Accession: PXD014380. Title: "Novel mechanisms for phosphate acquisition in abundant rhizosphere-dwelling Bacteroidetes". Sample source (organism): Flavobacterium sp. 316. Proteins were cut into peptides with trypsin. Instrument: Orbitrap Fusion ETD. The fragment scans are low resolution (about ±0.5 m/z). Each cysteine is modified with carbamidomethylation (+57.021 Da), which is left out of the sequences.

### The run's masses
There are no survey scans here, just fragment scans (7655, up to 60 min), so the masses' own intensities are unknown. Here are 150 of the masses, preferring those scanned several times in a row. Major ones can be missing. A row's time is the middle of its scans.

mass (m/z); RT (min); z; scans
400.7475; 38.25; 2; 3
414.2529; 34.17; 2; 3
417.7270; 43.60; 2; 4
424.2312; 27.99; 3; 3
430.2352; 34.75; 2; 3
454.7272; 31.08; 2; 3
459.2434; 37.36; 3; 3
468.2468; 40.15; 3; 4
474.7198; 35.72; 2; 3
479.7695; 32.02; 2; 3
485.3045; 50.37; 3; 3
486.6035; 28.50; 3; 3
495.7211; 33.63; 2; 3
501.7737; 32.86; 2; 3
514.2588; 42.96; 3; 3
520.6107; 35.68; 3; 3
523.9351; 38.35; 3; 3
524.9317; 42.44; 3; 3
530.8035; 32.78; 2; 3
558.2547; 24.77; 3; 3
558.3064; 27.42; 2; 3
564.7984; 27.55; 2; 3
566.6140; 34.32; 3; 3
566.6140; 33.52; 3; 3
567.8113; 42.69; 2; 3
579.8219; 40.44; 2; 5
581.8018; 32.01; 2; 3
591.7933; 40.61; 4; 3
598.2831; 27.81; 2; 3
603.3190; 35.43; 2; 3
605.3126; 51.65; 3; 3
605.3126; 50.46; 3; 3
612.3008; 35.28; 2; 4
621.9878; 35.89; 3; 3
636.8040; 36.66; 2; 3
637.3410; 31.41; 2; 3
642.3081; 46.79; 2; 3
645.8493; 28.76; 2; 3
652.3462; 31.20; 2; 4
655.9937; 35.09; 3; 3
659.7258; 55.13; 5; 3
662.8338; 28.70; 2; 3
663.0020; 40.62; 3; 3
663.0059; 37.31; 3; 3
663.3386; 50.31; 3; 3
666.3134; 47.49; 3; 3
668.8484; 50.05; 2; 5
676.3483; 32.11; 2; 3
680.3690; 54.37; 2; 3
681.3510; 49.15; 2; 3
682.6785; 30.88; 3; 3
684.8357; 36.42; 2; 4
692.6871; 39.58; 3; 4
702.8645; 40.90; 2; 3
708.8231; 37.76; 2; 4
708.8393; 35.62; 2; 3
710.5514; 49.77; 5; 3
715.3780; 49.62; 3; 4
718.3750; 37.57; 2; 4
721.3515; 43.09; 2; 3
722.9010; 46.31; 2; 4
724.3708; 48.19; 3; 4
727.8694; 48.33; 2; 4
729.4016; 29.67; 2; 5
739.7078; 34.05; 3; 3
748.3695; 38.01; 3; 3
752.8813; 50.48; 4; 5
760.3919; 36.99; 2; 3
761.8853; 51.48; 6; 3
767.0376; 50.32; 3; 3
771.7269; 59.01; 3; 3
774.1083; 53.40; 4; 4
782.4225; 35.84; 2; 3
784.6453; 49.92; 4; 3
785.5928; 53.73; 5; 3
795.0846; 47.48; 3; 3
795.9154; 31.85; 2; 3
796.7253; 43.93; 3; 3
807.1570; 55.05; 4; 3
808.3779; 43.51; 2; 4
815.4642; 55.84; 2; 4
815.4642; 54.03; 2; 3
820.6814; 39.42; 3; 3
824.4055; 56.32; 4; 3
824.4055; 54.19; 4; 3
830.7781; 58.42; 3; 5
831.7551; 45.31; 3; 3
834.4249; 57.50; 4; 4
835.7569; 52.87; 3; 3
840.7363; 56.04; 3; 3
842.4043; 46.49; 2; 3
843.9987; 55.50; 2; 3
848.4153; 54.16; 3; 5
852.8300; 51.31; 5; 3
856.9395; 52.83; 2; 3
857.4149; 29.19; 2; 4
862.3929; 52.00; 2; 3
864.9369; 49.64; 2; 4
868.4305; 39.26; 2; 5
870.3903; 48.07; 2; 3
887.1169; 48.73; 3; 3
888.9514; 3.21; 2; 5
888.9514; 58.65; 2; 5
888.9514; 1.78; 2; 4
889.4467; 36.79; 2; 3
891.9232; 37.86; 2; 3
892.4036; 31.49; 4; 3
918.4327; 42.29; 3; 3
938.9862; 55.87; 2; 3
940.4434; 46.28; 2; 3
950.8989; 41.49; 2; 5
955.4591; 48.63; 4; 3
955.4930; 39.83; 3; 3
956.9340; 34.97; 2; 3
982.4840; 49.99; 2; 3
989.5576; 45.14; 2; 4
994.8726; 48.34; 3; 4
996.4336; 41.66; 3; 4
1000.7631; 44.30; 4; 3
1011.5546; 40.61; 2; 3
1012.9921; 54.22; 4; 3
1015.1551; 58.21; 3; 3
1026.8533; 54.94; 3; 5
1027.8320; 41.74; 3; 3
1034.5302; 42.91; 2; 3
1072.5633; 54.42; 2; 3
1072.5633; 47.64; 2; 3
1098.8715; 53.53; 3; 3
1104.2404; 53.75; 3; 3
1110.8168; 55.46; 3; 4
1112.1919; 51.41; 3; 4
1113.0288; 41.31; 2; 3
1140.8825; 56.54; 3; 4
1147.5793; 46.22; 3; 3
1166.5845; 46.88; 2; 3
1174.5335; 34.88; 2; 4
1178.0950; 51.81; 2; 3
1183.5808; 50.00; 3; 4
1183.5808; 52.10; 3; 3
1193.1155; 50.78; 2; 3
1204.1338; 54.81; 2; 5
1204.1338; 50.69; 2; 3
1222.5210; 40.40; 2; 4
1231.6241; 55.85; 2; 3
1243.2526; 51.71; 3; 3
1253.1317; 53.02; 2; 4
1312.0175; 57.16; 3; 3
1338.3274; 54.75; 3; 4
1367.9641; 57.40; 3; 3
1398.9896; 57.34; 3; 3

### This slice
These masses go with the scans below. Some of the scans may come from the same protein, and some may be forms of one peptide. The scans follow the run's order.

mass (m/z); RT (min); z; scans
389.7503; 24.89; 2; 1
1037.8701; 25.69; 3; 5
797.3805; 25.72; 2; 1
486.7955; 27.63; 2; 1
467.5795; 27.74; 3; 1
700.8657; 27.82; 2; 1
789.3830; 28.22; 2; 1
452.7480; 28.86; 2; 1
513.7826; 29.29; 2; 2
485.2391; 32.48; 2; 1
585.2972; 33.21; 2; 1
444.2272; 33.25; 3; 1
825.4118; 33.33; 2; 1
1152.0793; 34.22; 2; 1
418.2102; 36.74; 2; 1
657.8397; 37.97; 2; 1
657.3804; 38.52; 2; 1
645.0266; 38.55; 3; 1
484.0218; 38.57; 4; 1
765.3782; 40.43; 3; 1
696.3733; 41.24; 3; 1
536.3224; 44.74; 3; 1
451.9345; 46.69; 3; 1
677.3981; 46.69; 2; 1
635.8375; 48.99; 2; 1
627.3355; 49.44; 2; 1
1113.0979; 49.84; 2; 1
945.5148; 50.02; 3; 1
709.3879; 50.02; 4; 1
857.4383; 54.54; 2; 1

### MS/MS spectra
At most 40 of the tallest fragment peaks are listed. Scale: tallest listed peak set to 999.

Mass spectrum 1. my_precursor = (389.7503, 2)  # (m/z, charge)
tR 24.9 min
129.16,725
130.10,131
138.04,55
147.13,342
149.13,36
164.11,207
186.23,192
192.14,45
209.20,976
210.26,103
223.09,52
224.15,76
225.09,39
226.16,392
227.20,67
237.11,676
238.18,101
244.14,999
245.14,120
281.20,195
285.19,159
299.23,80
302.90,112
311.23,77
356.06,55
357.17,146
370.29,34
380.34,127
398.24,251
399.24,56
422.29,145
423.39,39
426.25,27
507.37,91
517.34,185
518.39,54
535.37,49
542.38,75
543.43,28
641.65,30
Best hit: HVGKIPK (confidence 99%)
Peaks accounted for: 129.16 is y1-H2O, 147.13 is y1, 209.20 is a2, 226.16 is y2-H2O, 237.11 is b2, 244.14 is y2, 357.17 is y3, 422.29 is b4, 423.39 is b4 M+1, 507.37 is a5, 517.34 is b5-H2O, 535.37 is b5, 542.38 is y5, 543.43 is y5 M+1

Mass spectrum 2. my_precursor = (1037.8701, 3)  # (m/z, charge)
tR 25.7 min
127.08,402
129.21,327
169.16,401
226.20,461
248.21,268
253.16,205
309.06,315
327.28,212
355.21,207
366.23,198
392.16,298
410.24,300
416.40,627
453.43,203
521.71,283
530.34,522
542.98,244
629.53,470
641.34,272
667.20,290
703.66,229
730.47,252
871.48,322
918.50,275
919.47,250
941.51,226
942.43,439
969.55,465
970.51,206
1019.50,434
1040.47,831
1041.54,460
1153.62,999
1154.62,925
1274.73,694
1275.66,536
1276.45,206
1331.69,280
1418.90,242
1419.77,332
Best hit: unknown

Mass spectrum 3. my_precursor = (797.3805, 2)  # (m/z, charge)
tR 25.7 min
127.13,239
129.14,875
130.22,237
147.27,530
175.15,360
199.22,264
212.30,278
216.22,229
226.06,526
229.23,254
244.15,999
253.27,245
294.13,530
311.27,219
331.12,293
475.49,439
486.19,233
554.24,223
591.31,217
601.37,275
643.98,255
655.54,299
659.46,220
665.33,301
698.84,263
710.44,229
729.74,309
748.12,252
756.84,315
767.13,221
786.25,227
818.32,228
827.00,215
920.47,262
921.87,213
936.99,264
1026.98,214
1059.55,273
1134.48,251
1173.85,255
Best hit: ENINQDSKGNVTM(ox)K (confidence 90%)
Peaks accounted for: 129.14 is y1-H2O, 147.27 is y1, 216.22 is a2, 226.06 is b2-H2O, 244.15 is b2, 294.13 is y2, 665.33 is y6

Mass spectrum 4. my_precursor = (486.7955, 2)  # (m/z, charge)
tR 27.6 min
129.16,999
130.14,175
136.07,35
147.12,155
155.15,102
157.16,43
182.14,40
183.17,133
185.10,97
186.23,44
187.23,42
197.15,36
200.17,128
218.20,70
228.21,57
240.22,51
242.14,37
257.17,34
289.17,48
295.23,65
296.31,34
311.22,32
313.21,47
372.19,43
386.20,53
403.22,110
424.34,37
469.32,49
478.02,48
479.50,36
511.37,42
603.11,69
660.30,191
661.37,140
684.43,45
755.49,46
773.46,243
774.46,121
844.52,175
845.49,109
Best hit: KAIGSINAAK (confidence 99%)
Peaks accounted for: 129.16 is y1-H2O, 147.12 is y1, 182.14 is b2-H2O, 183.17 is b2-NH3, 200.17 is b2, 218.20 is y2, 289.17 is y3, 295.23 is b3-H2O, 313.21 is b3, 386.20 is y4-NH3, 403.22 is y4, 660.30 is y7, 684.43 is b7, 773.46 is y8, 774.46 is y8 M+1, 844.52 is y9, 845.49 is y9 M+1

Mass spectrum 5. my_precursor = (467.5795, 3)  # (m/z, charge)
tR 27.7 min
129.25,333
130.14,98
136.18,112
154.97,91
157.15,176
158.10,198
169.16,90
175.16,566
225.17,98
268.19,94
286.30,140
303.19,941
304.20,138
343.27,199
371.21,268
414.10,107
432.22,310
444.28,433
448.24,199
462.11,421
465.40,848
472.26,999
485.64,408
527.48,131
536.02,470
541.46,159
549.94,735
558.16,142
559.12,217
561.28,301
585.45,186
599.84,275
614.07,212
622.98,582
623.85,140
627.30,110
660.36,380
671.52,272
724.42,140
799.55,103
Best hit: RGEELRVEEQR (confidence 99%)
Peaks accounted for: 129.25 is a1, 157.15 is y1-H2O, 158.10 is y1-NH3, 175.16 is y1, 303.19 is y2, 343.27 is b3, 371.21 is b6++, 432.22 is y3, 465.40 is y7++, 472.26 is b4, 485.64 is b8++, 549.94 is b9++, 561.28 is y4, 585.45 is b5 or y9-H2O++, 614.07 is b10++ or y10-H2O++, 622.98 is y10++, 660.36 is y5, 724.42 is b6-NH3

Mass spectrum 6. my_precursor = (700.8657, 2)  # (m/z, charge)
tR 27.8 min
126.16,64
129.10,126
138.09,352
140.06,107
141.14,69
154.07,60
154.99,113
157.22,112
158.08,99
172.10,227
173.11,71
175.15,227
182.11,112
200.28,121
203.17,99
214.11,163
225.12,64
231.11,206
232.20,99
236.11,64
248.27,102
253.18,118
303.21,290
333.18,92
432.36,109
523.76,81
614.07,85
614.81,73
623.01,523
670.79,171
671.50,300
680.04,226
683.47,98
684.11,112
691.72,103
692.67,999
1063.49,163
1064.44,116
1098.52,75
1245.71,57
The same neutral mass as scan 5, at another charge and at about the same time. Recurring here: that scan's y1, y2, y3 and y10++.
Best hit: RGEELRVEEQR (confidence 99%)
Peaks accounted for: 129.10 is a1, 157.22 is y1-H2O, 175.15 is y1, 214.11 is b2, 303.21 is y2, 432.36 is y3, 614.07 is b10++ or y10-H2O++, 623.01 is y10++, 691.72 is precursor-H2O++, 1098.52 is b9

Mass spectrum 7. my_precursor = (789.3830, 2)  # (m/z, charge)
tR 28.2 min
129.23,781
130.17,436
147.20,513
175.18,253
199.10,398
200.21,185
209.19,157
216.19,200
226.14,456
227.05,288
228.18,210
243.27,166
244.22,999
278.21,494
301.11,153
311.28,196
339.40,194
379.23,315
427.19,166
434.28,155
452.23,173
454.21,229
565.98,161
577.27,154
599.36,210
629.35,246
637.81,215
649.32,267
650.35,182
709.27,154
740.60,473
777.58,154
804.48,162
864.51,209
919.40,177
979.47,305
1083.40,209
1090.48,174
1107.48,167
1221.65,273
Relative to scan 3, the neutral mass is about 15.99 Da lighter. The peaks in common include that scan's b2 and y1. Shifted by that mass: scan 3's y2 to 278.21, y6 to 649.32.
Best hit: ENINQDSKGNVTMK (confidence 99%)
Peaks accounted for: 129.23 is y1-H2O, 147.20 is y1, 216.19 is a2, 226.14 is b2-H2O, 244.22 is b2, 278.21 is y2, 379.23 is y3, 454.21 is b4-NH3, 599.36 is b5, 649.32 is y6, 777.58 is y7, 864.51 is y8, 979.47 is y9, 1090.48 is y10-NH3, 1107.48 is y10, 1221.65 is y11

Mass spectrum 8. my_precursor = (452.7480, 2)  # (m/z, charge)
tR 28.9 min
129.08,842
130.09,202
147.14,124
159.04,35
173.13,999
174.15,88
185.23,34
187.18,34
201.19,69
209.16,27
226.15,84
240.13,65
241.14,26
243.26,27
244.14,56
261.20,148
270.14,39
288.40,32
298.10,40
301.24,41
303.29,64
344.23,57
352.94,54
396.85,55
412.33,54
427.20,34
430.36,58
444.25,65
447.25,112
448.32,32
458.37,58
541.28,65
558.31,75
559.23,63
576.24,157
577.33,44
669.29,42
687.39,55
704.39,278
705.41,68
Best hit: SLKEWNK (confidence 95%)
Peaks accounted for: 129.08 is y1-H2O, 147.14 is y1, 159.04 is immonium W, 173.13 is a2, 201.19 is b2, 243.26 is y2-H2O, 244.14 is y2-NH3, 261.20 is y2, 301.24 is a3, 447.25 is y3, 448.32 is y3 M+1, 458.37 is b4, 558.31 is y4-H2O, 576.24 is y4, 577.33 is y4 M+1, 687.39 is y5-NH3, 704.39 is y5, 705.41 is y5 M+1

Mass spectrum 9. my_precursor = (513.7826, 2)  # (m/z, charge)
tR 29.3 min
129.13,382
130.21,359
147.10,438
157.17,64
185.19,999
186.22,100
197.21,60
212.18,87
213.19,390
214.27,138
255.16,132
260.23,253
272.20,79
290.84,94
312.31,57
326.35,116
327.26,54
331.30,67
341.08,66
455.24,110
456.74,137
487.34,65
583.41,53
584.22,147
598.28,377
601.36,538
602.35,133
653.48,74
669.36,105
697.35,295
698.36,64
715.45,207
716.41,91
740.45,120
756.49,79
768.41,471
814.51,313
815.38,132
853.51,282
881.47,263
Best hit: VLVNPNNEK (confidence 99%)
Peaks accounted for: 129.13 is y1-H2O, 147.10 is y1, 185.19 is a2, 213.19 is b2, 312.31 is b3, 487.34 is y4-NH3, 583.41 is y5-H2O, 584.22 is y5-NH3, 601.36 is y5, 602.35 is y5 M+1, 697.35 is y6-H2O, 715.45 is y6, 716.41 is y6 M+1, 814.51 is y7, 815.38 is y7 M+1

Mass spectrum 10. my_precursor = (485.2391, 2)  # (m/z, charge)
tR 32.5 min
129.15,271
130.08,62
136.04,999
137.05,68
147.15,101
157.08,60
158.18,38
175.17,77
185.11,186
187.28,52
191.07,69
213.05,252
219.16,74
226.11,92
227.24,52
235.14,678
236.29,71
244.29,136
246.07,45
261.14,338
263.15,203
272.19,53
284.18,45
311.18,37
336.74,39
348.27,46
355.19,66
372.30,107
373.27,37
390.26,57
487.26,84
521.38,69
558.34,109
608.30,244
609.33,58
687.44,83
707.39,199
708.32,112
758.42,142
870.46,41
Best hit: VYVSMENK (confidence 99%)
Peaks accounted for: 129.15 is y1-H2O, 136.04 is immonium Y, 147.15 is y1, 235.14 is a2, 261.14 is y2, 263.15 is b2, 372.30 is y3-H2O, 390.26 is y3, 521.38 is y4, 608.30 is y5, 609.33 is y5 M+1, 707.39 is y6, 708.32 is y6 M+1, 870.46 is y7

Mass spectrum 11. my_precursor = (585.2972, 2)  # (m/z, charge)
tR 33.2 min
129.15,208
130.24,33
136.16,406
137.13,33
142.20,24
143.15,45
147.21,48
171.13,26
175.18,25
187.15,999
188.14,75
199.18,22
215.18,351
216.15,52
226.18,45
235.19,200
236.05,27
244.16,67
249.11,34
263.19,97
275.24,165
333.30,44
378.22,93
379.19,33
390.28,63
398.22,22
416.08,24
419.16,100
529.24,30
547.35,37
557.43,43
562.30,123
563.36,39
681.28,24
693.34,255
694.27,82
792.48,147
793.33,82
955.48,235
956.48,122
Best hit: TLYVMGDDKK (confidence 99%)
Peaks accounted for: 129.15 is y1-H2O, 136.16 is immonium Y, 147.21 is y1, 187.15 is a2, 215.18 is b2, 275.24 is y2, 378.22 is b3, 379.19 is b3 M+1, 390.28 is y3, 562.30 is y5, 563.36 is y5 M+1, 693.34 is y6, 694.27 is y6 M+1, 792.48 is y7, 793.33 is y7 M+1, 955.48 is y8, 956.48 is y8 M+1

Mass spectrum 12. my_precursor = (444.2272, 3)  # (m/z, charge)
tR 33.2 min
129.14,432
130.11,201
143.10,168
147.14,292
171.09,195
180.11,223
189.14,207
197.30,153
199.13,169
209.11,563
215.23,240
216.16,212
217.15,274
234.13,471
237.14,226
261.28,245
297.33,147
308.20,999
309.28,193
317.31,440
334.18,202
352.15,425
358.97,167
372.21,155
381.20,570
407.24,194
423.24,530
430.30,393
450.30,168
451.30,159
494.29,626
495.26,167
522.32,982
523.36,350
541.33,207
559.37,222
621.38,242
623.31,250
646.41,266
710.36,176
Best hit: VAHVDVSEIM(ox)SK (confidence 99%)
Peaks accounted for: 129.14 is y1-H2O, 143.10 is a2, 147.14 is y1, 171.09 is b2, 217.15 is y2-NH3, 234.13 is y2, 308.20 is b3, 381.20 is y3, 407.24 is b4, 494.29 is y4, 495.26 is y4 M+1, 522.32 is b5, 523.36 is b5 M+1, 621.38 is b6, 623.31 is y5, 710.36 is y6

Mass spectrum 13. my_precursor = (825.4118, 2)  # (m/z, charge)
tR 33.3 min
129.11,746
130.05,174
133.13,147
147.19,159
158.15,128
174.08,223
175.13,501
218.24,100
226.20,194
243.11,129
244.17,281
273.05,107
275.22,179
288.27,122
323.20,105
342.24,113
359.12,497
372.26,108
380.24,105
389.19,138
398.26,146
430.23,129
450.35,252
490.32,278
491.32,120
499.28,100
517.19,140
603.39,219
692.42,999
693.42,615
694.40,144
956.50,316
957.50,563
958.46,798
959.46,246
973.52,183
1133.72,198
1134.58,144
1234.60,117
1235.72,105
Best hit: GDDKTCGTLVITNGAK (confidence 99%)
Peaks accounted for: 129.11 is y1-H2O, 147.19 is y1, 218.24 is y2, 275.22 is y3, 288.27 is b3, 372.26 is y4-NH3, 389.19 is y4, 398.26 is b4-H2O, 490.32 is y5, 491.32 is y5 M+1, 499.28 is b5-H2O, 517.19 is b5, 603.39 is y6, 973.52 is y10, 1133.72 is y11, 1134.58 is y11 M+1, 1234.60 is y12, 1235.72 is y12 M+1

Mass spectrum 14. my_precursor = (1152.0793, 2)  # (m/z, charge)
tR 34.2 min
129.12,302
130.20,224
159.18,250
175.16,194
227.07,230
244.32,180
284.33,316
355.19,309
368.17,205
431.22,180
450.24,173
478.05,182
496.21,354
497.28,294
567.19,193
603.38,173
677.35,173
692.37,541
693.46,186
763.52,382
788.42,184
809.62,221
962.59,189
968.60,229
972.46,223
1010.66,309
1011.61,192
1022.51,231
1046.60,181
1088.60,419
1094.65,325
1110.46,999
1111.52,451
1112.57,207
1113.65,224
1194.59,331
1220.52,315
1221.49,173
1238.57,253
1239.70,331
Best hit: no confident match

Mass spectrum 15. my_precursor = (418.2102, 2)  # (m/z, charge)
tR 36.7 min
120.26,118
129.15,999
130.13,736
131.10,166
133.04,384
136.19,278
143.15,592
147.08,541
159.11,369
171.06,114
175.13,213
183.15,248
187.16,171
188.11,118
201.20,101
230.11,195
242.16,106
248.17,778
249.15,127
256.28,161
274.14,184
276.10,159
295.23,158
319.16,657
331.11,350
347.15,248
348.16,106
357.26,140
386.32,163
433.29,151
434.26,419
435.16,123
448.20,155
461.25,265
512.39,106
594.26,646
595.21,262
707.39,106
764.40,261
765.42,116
Best hit: AGLCWTK (confidence 99%)
Peaks accounted for: 129.15 is b2 or y1-H2O, 147.08 is y1, 159.11 is immonium W, 242.16 is b3, 248.17 is y2, 434.26 is y3, 435.16 is y3 M+1, 594.26 is y4, 595.21 is y4 M+1, 707.39 is y5, 764.40 is y6, 765.42 is y6 M+1

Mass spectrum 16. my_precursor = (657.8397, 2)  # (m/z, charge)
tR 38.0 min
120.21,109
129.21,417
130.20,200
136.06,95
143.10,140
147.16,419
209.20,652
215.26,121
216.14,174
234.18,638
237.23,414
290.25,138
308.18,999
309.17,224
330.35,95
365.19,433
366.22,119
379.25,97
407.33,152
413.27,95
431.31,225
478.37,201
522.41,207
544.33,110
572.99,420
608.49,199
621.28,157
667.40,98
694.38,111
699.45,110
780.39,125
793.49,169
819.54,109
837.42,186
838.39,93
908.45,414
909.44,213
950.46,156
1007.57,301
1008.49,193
Against scan 12, the neutral mass is about 15.99 Da lighter. The peaks in common include that scan's b3, b4, b5, b6, y1 and y2. Moved by the same mass: scan 12's y3 to 365.19, y4 to 478.37, y6 to 694.38.
Best hit: VAHVDVSEIMSK (confidence 99%)
Peaks accounted for: 129.21 is y1-H2O, 143.10 is a2, 147.16 is y1, 216.14 is y2-H2O, 234.18 is y2, 290.25 is b3-H2O, 308.18 is b3, 365.19 is y3, 366.22 is y3 M+1, 379.25 is a4, 407.33 is b4, 478.37 is y4, 522.41 is b5, 572.99 is y10++, 608.49 is y11++, 621.28 is b6, 694.38 is y6, 793.49 is y7, 837.42 is b8, 838.39 is b8 M+1, 908.45 is y8, 909.44 is y8 M+1, 950.46 is b9, 1007.57 is y9, 1008.49 is y9 M+1

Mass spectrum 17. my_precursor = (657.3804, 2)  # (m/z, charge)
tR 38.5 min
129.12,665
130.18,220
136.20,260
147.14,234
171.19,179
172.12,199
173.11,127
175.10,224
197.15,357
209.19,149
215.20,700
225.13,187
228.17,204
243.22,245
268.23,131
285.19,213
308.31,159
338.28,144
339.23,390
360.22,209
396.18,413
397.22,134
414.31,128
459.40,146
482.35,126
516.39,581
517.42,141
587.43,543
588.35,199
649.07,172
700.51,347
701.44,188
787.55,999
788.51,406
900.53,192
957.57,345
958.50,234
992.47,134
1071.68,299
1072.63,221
Best hit: ELNGLSLAGVGRK (confidence 99%)
Peaks accounted for: 129.12 is y1-H2O, 147.14 is y1, 215.20 is a2, 225.13 is b2-H2O, 243.22 is b2, 285.19 is y2-H2O, 339.23 is b3-H2O, 360.22 is y3, 396.18 is b4-H2O, 414.31 is b4, 459.40 is y4, 516.39 is y5, 517.42 is y5 M+1, 587.43 is y6, 588.35 is y6 M+1, 700.51 is y7, 701.44 is y7 M+1, 787.55 is y8, 788.51 is y8 M+1, 900.53 is y9, 957.57 is y10, 958.50 is y10 M+1, 1071.68 is y11, 1072.63 is y11 M+1

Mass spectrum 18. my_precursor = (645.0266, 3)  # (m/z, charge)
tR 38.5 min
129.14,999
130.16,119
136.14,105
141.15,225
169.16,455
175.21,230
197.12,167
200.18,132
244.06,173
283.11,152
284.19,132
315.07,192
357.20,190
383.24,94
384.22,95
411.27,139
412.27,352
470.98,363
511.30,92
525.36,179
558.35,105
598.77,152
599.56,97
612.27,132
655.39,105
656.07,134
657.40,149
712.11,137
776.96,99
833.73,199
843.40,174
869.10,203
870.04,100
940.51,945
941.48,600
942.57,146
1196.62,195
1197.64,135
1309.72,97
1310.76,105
Best hit: unassigned

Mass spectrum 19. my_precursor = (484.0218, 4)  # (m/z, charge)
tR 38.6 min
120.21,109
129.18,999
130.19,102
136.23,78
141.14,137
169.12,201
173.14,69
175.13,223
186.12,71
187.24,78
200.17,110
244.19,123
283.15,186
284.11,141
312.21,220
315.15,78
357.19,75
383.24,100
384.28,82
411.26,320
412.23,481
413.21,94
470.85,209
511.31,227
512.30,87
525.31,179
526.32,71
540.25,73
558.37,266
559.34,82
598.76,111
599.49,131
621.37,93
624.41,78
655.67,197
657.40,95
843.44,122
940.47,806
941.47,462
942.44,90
Best hit: none found

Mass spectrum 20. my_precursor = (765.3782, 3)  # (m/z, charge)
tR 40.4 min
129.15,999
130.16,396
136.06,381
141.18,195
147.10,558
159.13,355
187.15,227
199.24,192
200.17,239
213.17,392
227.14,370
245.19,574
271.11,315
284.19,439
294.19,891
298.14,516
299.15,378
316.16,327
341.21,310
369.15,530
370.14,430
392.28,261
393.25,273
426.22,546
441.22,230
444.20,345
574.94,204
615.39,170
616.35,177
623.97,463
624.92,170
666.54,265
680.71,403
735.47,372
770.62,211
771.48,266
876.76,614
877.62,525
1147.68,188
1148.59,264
Best hit: Q(deam)DAAGVPDAPSHFQHTAGLVFK (confidence 90%)
Peaks accounted for: 129.15 is y1-H2O, 147.10 is y1, 227.14 is b2-H2O, 245.19 is b2, 294.19 is y2, 298.14 is b3-H2O, 316.16 is b3, 369.15 is b4-H2O, 393.25 is y3, 426.22 is b5-H2O, 444.20 is b5, 616.35 is y6-H2O, 735.47 is y7, 770.62 is y14++, 771.48 is b15-H2O++, 876.76 is y16++, 1147.68 is y10

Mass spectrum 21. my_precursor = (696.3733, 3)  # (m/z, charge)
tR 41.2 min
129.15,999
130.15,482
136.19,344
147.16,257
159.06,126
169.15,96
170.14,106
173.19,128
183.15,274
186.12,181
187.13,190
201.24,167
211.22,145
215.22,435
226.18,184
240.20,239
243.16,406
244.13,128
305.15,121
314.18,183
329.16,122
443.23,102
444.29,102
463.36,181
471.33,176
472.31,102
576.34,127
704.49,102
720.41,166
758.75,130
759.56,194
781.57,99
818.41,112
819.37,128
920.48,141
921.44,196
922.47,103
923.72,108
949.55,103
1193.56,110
Best hit: LEAEKPIIDEMNKLGTSAK (confidence 99%)
Peaks accounted for: 129.15 is y1-H2O, 147.16 is y1, 201.24 is y2-NH3, 215.22 is a2, 243.16 is b2, 305.15 is y3, 314.18 is b3, 443.23 is b4, 463.36 is y5, 576.34 is y6, 704.49 is y7, 758.75 is y14++, 781.57 is b7, 818.41 is y8, 949.55 is y9, 1193.56 is y11

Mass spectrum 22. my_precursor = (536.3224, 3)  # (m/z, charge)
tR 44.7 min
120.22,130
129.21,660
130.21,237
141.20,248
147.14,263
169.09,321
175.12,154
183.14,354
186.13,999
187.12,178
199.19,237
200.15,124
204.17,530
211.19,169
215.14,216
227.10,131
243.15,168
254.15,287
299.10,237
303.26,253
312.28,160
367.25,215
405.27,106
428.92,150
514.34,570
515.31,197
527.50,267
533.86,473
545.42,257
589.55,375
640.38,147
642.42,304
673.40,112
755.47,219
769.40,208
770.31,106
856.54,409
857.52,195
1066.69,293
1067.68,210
Best hit: ANIIEPITLKPLER (confidence 99%)
Peaks accounted for: 169.09 is b2-NH3, 175.12 is y1, 186.13 is b2, 299.10 is b3, 367.25 is b7-H2O++, 428.92 is y7++, 514.34 is y4, 515.31 is y4 M+1, 533.86 is y9++, 589.55 is y10-H2O++, 642.42 is y5, 755.47 is y6, 856.54 is y7, 857.52 is y7 M+1, 1066.69 is y9, 1067.68 is y9 M+1

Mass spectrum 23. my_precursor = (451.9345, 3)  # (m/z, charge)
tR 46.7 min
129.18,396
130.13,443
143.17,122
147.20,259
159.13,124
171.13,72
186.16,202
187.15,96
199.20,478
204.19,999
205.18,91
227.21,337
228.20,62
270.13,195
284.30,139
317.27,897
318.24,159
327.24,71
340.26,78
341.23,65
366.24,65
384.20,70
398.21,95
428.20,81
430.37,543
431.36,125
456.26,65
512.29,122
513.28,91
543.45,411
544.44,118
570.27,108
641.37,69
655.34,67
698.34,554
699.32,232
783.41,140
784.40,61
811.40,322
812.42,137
Best hit: KPGDWGGIIILGK (confidence 99%)
Peaks accounted for: 129.18 is y1-H2O, 130.13 is y1-NH3, 147.20 is y1, 159.13 is immonium W, 186.16 is y2-H2O, 204.19 is y2, 317.27 is y3, 398.21 is b4, 430.37 is y4, 431.36 is y4 M+1, 543.45 is y5, 544.44 is y5 M+1, 641.37 is b6, 698.34 is b7, 699.32 is b7 M+1, 811.40 is b8, 812.42 is b8 M+1

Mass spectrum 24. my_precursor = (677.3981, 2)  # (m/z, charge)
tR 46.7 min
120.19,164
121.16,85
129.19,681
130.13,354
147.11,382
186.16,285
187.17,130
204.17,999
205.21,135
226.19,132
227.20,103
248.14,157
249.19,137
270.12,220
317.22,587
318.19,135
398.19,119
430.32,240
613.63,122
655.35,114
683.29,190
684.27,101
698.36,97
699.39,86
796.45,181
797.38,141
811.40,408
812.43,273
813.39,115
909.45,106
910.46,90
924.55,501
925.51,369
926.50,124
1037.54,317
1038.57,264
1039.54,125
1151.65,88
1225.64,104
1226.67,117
Same neutral mass as scan 23, at another charge and at about the same time. Shared peaks include scan 23's b4, b7, b8, y1, y2, y3 and y4.
Best hit: KPGDWGGIIILGK (confidence 99%)
Peaks accounted for: 129.19 is y1-H2O, 147.11 is y1, 186.16 is y2-H2O, 204.17 is y2, 226.19 is b2, 317.22 is y3, 398.19 is b4, 430.32 is y4, 613.63 is y12++, 698.36 is b7, 811.40 is b8, 812.43 is b8 M+1, 924.55 is b9, 925.51 is b9 M+1, 1037.54 is b10, 1038.57 is b10 M+1, 1225.64 is y12

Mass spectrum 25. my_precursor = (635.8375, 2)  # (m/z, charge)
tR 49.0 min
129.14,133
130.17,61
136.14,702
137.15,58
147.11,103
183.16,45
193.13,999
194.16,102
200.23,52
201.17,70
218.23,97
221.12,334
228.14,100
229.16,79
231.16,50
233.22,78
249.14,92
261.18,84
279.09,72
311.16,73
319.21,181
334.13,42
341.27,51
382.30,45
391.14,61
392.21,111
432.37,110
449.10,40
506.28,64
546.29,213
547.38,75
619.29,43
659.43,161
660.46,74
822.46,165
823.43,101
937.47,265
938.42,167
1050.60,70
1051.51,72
Best hit: GYLDYINLTAK (confidence 99%)
Peaks accounted for: 129.14 is y1-H2O, 136.14 is immonium Y, 147.11 is y1, 193.13 is a2, 200.23 is y2-H2O, 201.17 is y2-NH3, 218.23 is y2, 221.12 is b2, 319.21 is y3, 334.13 is b3, 432.37 is y4, 449.10 is b4, 546.29 is y5, 547.38 is y5 M+1, 659.43 is y6, 660.46 is y6 M+1, 822.46 is y7, 823.43 is y7 M+1, 937.47 is y8, 938.42 is y8 M+1, 1050.60 is y9

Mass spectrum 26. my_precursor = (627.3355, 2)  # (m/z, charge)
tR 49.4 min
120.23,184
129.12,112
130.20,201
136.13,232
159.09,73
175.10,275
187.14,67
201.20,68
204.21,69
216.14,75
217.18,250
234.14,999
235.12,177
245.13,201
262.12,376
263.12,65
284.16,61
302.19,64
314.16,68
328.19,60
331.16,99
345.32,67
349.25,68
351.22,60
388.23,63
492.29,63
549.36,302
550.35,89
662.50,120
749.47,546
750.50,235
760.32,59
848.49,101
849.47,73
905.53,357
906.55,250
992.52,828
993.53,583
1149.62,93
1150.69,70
Best hit: NFSGVSLGFGLR (confidence 99%)
Peaks accounted for: 120.23 is immonium F, 175.10 is y1, 234.14 is a2, 245.13 is b2-NH3, 262.12 is b2, 328.19 is y3-NH3, 331.16 is b3-H2O, 345.32 is y3, 349.25 is b3, 388.23 is b4-H2O, 492.29 is y4, 549.36 is y5, 550.35 is y5 M+1, 662.50 is y6, 749.47 is y7, 750.50 is y7 M+1, 848.49 is y8, 905.53 is y9, 906.55 is y9 M+1, 992.52 is y10, 993.53 is y10 M+1

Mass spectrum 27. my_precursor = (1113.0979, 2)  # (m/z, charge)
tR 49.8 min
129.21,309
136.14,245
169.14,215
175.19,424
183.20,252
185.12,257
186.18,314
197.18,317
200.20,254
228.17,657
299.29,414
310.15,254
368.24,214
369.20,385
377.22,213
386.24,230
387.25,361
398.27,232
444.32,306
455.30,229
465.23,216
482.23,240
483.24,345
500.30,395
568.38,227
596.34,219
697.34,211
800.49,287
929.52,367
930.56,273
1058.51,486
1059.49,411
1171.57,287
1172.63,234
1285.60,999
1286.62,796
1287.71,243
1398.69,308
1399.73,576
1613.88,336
Best hit: unknown

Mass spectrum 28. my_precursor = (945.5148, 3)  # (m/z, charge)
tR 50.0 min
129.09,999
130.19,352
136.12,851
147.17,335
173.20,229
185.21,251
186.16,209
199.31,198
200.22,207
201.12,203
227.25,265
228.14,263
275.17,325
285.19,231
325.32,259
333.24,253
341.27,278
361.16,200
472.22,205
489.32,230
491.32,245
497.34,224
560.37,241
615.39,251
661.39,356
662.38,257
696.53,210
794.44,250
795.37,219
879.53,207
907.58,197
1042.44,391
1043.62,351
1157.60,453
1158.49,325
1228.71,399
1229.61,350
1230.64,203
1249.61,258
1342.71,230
Best hit: AKGFQYVLDGSTLLLADGPNITADVKK (confidence 99%)
Peaks accounted for: 129.09 is y1-H2O or b3++, 136.12 is immonium Y, 147.17 is y1, 200.22 is b2, 275.17 is y2, 472.22 is y4-NH3, 489.32 is y4, 560.37 is y5, 661.39 is y6, 794.44 is b7, 879.53 is a8 or y25+++, 1042.44 is y10, 1157.60 is y11, 1158.49 is y11 M+1, 1228.71 is y12, 1229.61 is y12 M+1, 1249.61 is b12-H2O

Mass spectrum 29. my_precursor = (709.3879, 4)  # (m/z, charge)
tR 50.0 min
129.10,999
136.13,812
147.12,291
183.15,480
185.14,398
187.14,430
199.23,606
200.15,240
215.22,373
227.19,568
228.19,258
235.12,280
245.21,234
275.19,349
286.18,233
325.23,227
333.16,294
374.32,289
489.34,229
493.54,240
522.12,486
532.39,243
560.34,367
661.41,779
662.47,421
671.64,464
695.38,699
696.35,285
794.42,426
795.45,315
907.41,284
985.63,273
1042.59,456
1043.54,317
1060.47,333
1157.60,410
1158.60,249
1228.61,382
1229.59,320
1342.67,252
Same neutral mass as scan 28, in a different charge state and at about the same time. Shared peaks include scan 28's y1, y2, y4, y5, y6, y10, y11 and y12.
Best hit: AKGFQYVLDGSTLLLADGPNITADVKK (confidence 99%)
Peaks accounted for: 129.10 is y1-H2O or b3++, 136.13 is immonium Y, 147.12 is y1, 183.15 is b2-NH3, 245.21 is y4++, 275.19 is y2, 374.32 is y3, 489.34 is y4, 493.54 is y9++, 532.39 is b5, 560.34 is y5, 661.41 is y6, 662.47 is y6 M+1, 671.64 is y13++, 695.38 is b6, 696.35 is b6 M+1, 794.42 is b7, 907.41 is b8, 985.63 is y9, 1042.59 is y10, 1043.54 is y10 M+1, 1157.60 is y11, 1158.60 is y11 M+1, 1228.61 is y12, 1229.59 is y12 M+1

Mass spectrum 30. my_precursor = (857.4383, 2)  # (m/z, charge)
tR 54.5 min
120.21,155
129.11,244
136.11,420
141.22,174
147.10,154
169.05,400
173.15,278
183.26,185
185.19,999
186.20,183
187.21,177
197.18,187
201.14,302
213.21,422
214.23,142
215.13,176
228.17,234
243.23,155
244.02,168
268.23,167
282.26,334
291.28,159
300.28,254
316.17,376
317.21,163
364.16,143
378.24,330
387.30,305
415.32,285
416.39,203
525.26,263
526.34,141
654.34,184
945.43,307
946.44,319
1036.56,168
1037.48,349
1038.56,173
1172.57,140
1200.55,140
Best hit: VISLENIYQEFSSGK (confidence 99%)
Peaks accounted for: 120.21 is immonium F, 129.11 is y1-H2O, 136.11 is immonium Y, 147.10 is y1, 185.19 is a2, 213.21 is b2, 282.26 is b3-H2O, 291.28 is y3, 300.28 is b3, 378.24 is y4, 525.26 is y5, 654.34 is y6, 945.43 is y8, 1172.57 is y10

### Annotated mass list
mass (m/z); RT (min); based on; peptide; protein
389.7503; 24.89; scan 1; HVGKIPK; Azurin-2 (A0AAC9CWR8)
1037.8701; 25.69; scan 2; unassigned; -
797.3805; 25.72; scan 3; ENINQDSKGNVTM(ox)K; Lipoprotein carrier protein LolA (A0A444VT41)
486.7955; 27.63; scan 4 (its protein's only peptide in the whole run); KAIGSINAAK; OmpH family outer membrane protein (A0ABY0LTU7) (rests on one peptide)
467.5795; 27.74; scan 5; RGEELRVEEQR; Penicillin-binding protein (A0AAC9D4T0)
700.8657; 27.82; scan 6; RGEELRVEEQR; Penicillin-binding protein (A0AAC9D4T0)
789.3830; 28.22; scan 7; ENINQDSKGNVTMK; Lipoprotein carrier protein LolA (A0A444VT41)
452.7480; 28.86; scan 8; SLKEWNK; Putative periplasmic protein (DUF2271) (A0A444VZ46)
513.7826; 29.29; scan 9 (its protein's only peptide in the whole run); VLVNPNNEK; Two component regulator propeller (A0AAC9D3Q9) (rests on one peptide)
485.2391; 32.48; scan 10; VYVSMENK; OmpA/MotB domain-containing protein (A0A444VX17)
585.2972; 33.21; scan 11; TLYVMGDDKK; Putative periplasmic protein (DUF2271) (A0A444VZ46)
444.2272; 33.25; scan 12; VAHVDVSEIM(ox)SK; Periplasmic chaperone for outer membrane proteins Skp (A0ABY0M591)
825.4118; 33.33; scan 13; GDDKTCGTLVITNGAK; Uncharacterized protein (A0AAC9D2W6)
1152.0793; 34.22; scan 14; unassigned; -
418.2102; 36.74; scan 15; AGLCWTK; Ribose 5-phosphate isomerase B (A0ABY0LB64)
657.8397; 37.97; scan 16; VAHVDVSEIMSK; Periplasmic chaperone for outer membrane proteins Skp (A0ABY0M591)
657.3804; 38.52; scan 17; ELNGLSLAGVGRK; Uncharacterized protein (A0AAC9D2W6)
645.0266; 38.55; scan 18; unassigned; -
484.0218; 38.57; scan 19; unassigned; -
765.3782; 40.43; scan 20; Q(deam)DAAGVPDAPSHFQHTAGLVFK; Outer membrane porin F (A0AAC9CZF7)
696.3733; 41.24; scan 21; LEAEKPIIDEMNKLGTSAK; Tetratricopeptide repeat-containing protein (A0ABY0LH87)
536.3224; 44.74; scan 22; ANIIEPITLKPLER; dut
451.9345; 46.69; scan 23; KPGDWGGIIILGK; Uncharacterized protein (A0AAC9D2W6)
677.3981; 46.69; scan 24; KPGDWGGIIILGK; Uncharacterized protein (A0AAC9D2W6)
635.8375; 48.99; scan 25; GYLDYINLTAK; Peptidase C25 (A0A444W3C6)
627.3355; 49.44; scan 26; NFSGVSLGFGLR; Penicillin-binding protein (A0AAC9D4T0)
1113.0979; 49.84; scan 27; unassigned; -
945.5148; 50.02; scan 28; AKGFQYVLDGSTLLLADGPNITADVKK; Periplasmic chaperone for outer membrane proteins Skp (A0ABY0M591)
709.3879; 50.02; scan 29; AKGFQYVLDGSTLLLADGPNITADVKK; Periplasmic chaperone for outer membrane proteins Skp (A0ABY0M591)
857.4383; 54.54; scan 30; VISLENIYQEFSSGK; Peptidase C25 (A0A444W3C6)

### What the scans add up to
- Scans 5, 6 and 26: 2 peptides of Penicillin-binding protein (BB050_03649, A0AAC9D4T0, Flavobacterium anhuiense). These scans cover residues 288-310 of its 339 residues.
- Scans 8 and 11: 2 peptides of Putative periplasmic protein (DUF2271) (NU08_2074, A0A444VZ46, Flavobacterium anhuiense). These scans cover residues 58-67 and 71-77 of its 160 residues.
- Scans 12, 16, 28 and 29: 2 peptides of Periplasmic chaperone for outer membrane proteins Skp (SAMN02927916_0204, A0ABY0M591, Flavobacterium anhuiense). These scans cover residues 28-39 and 137-163 of its 167 residues.
- Scans 13, 17, 23 and 24: 3 peptides of Uncharacterized protein (BB050_02678, A0AAC9D2W6, Flavobacterium anhuiense). These scans cover residues 94-109, 132-144 and 196-208 of its 426 residues.
- Scans 25 and 30: 2 peptides of Peptidase C25 (NU08_1153, A0A444W3C6, Flavobacterium anhuiense). These scans cover residues 363-373 and 512-526 of its 1217 residues.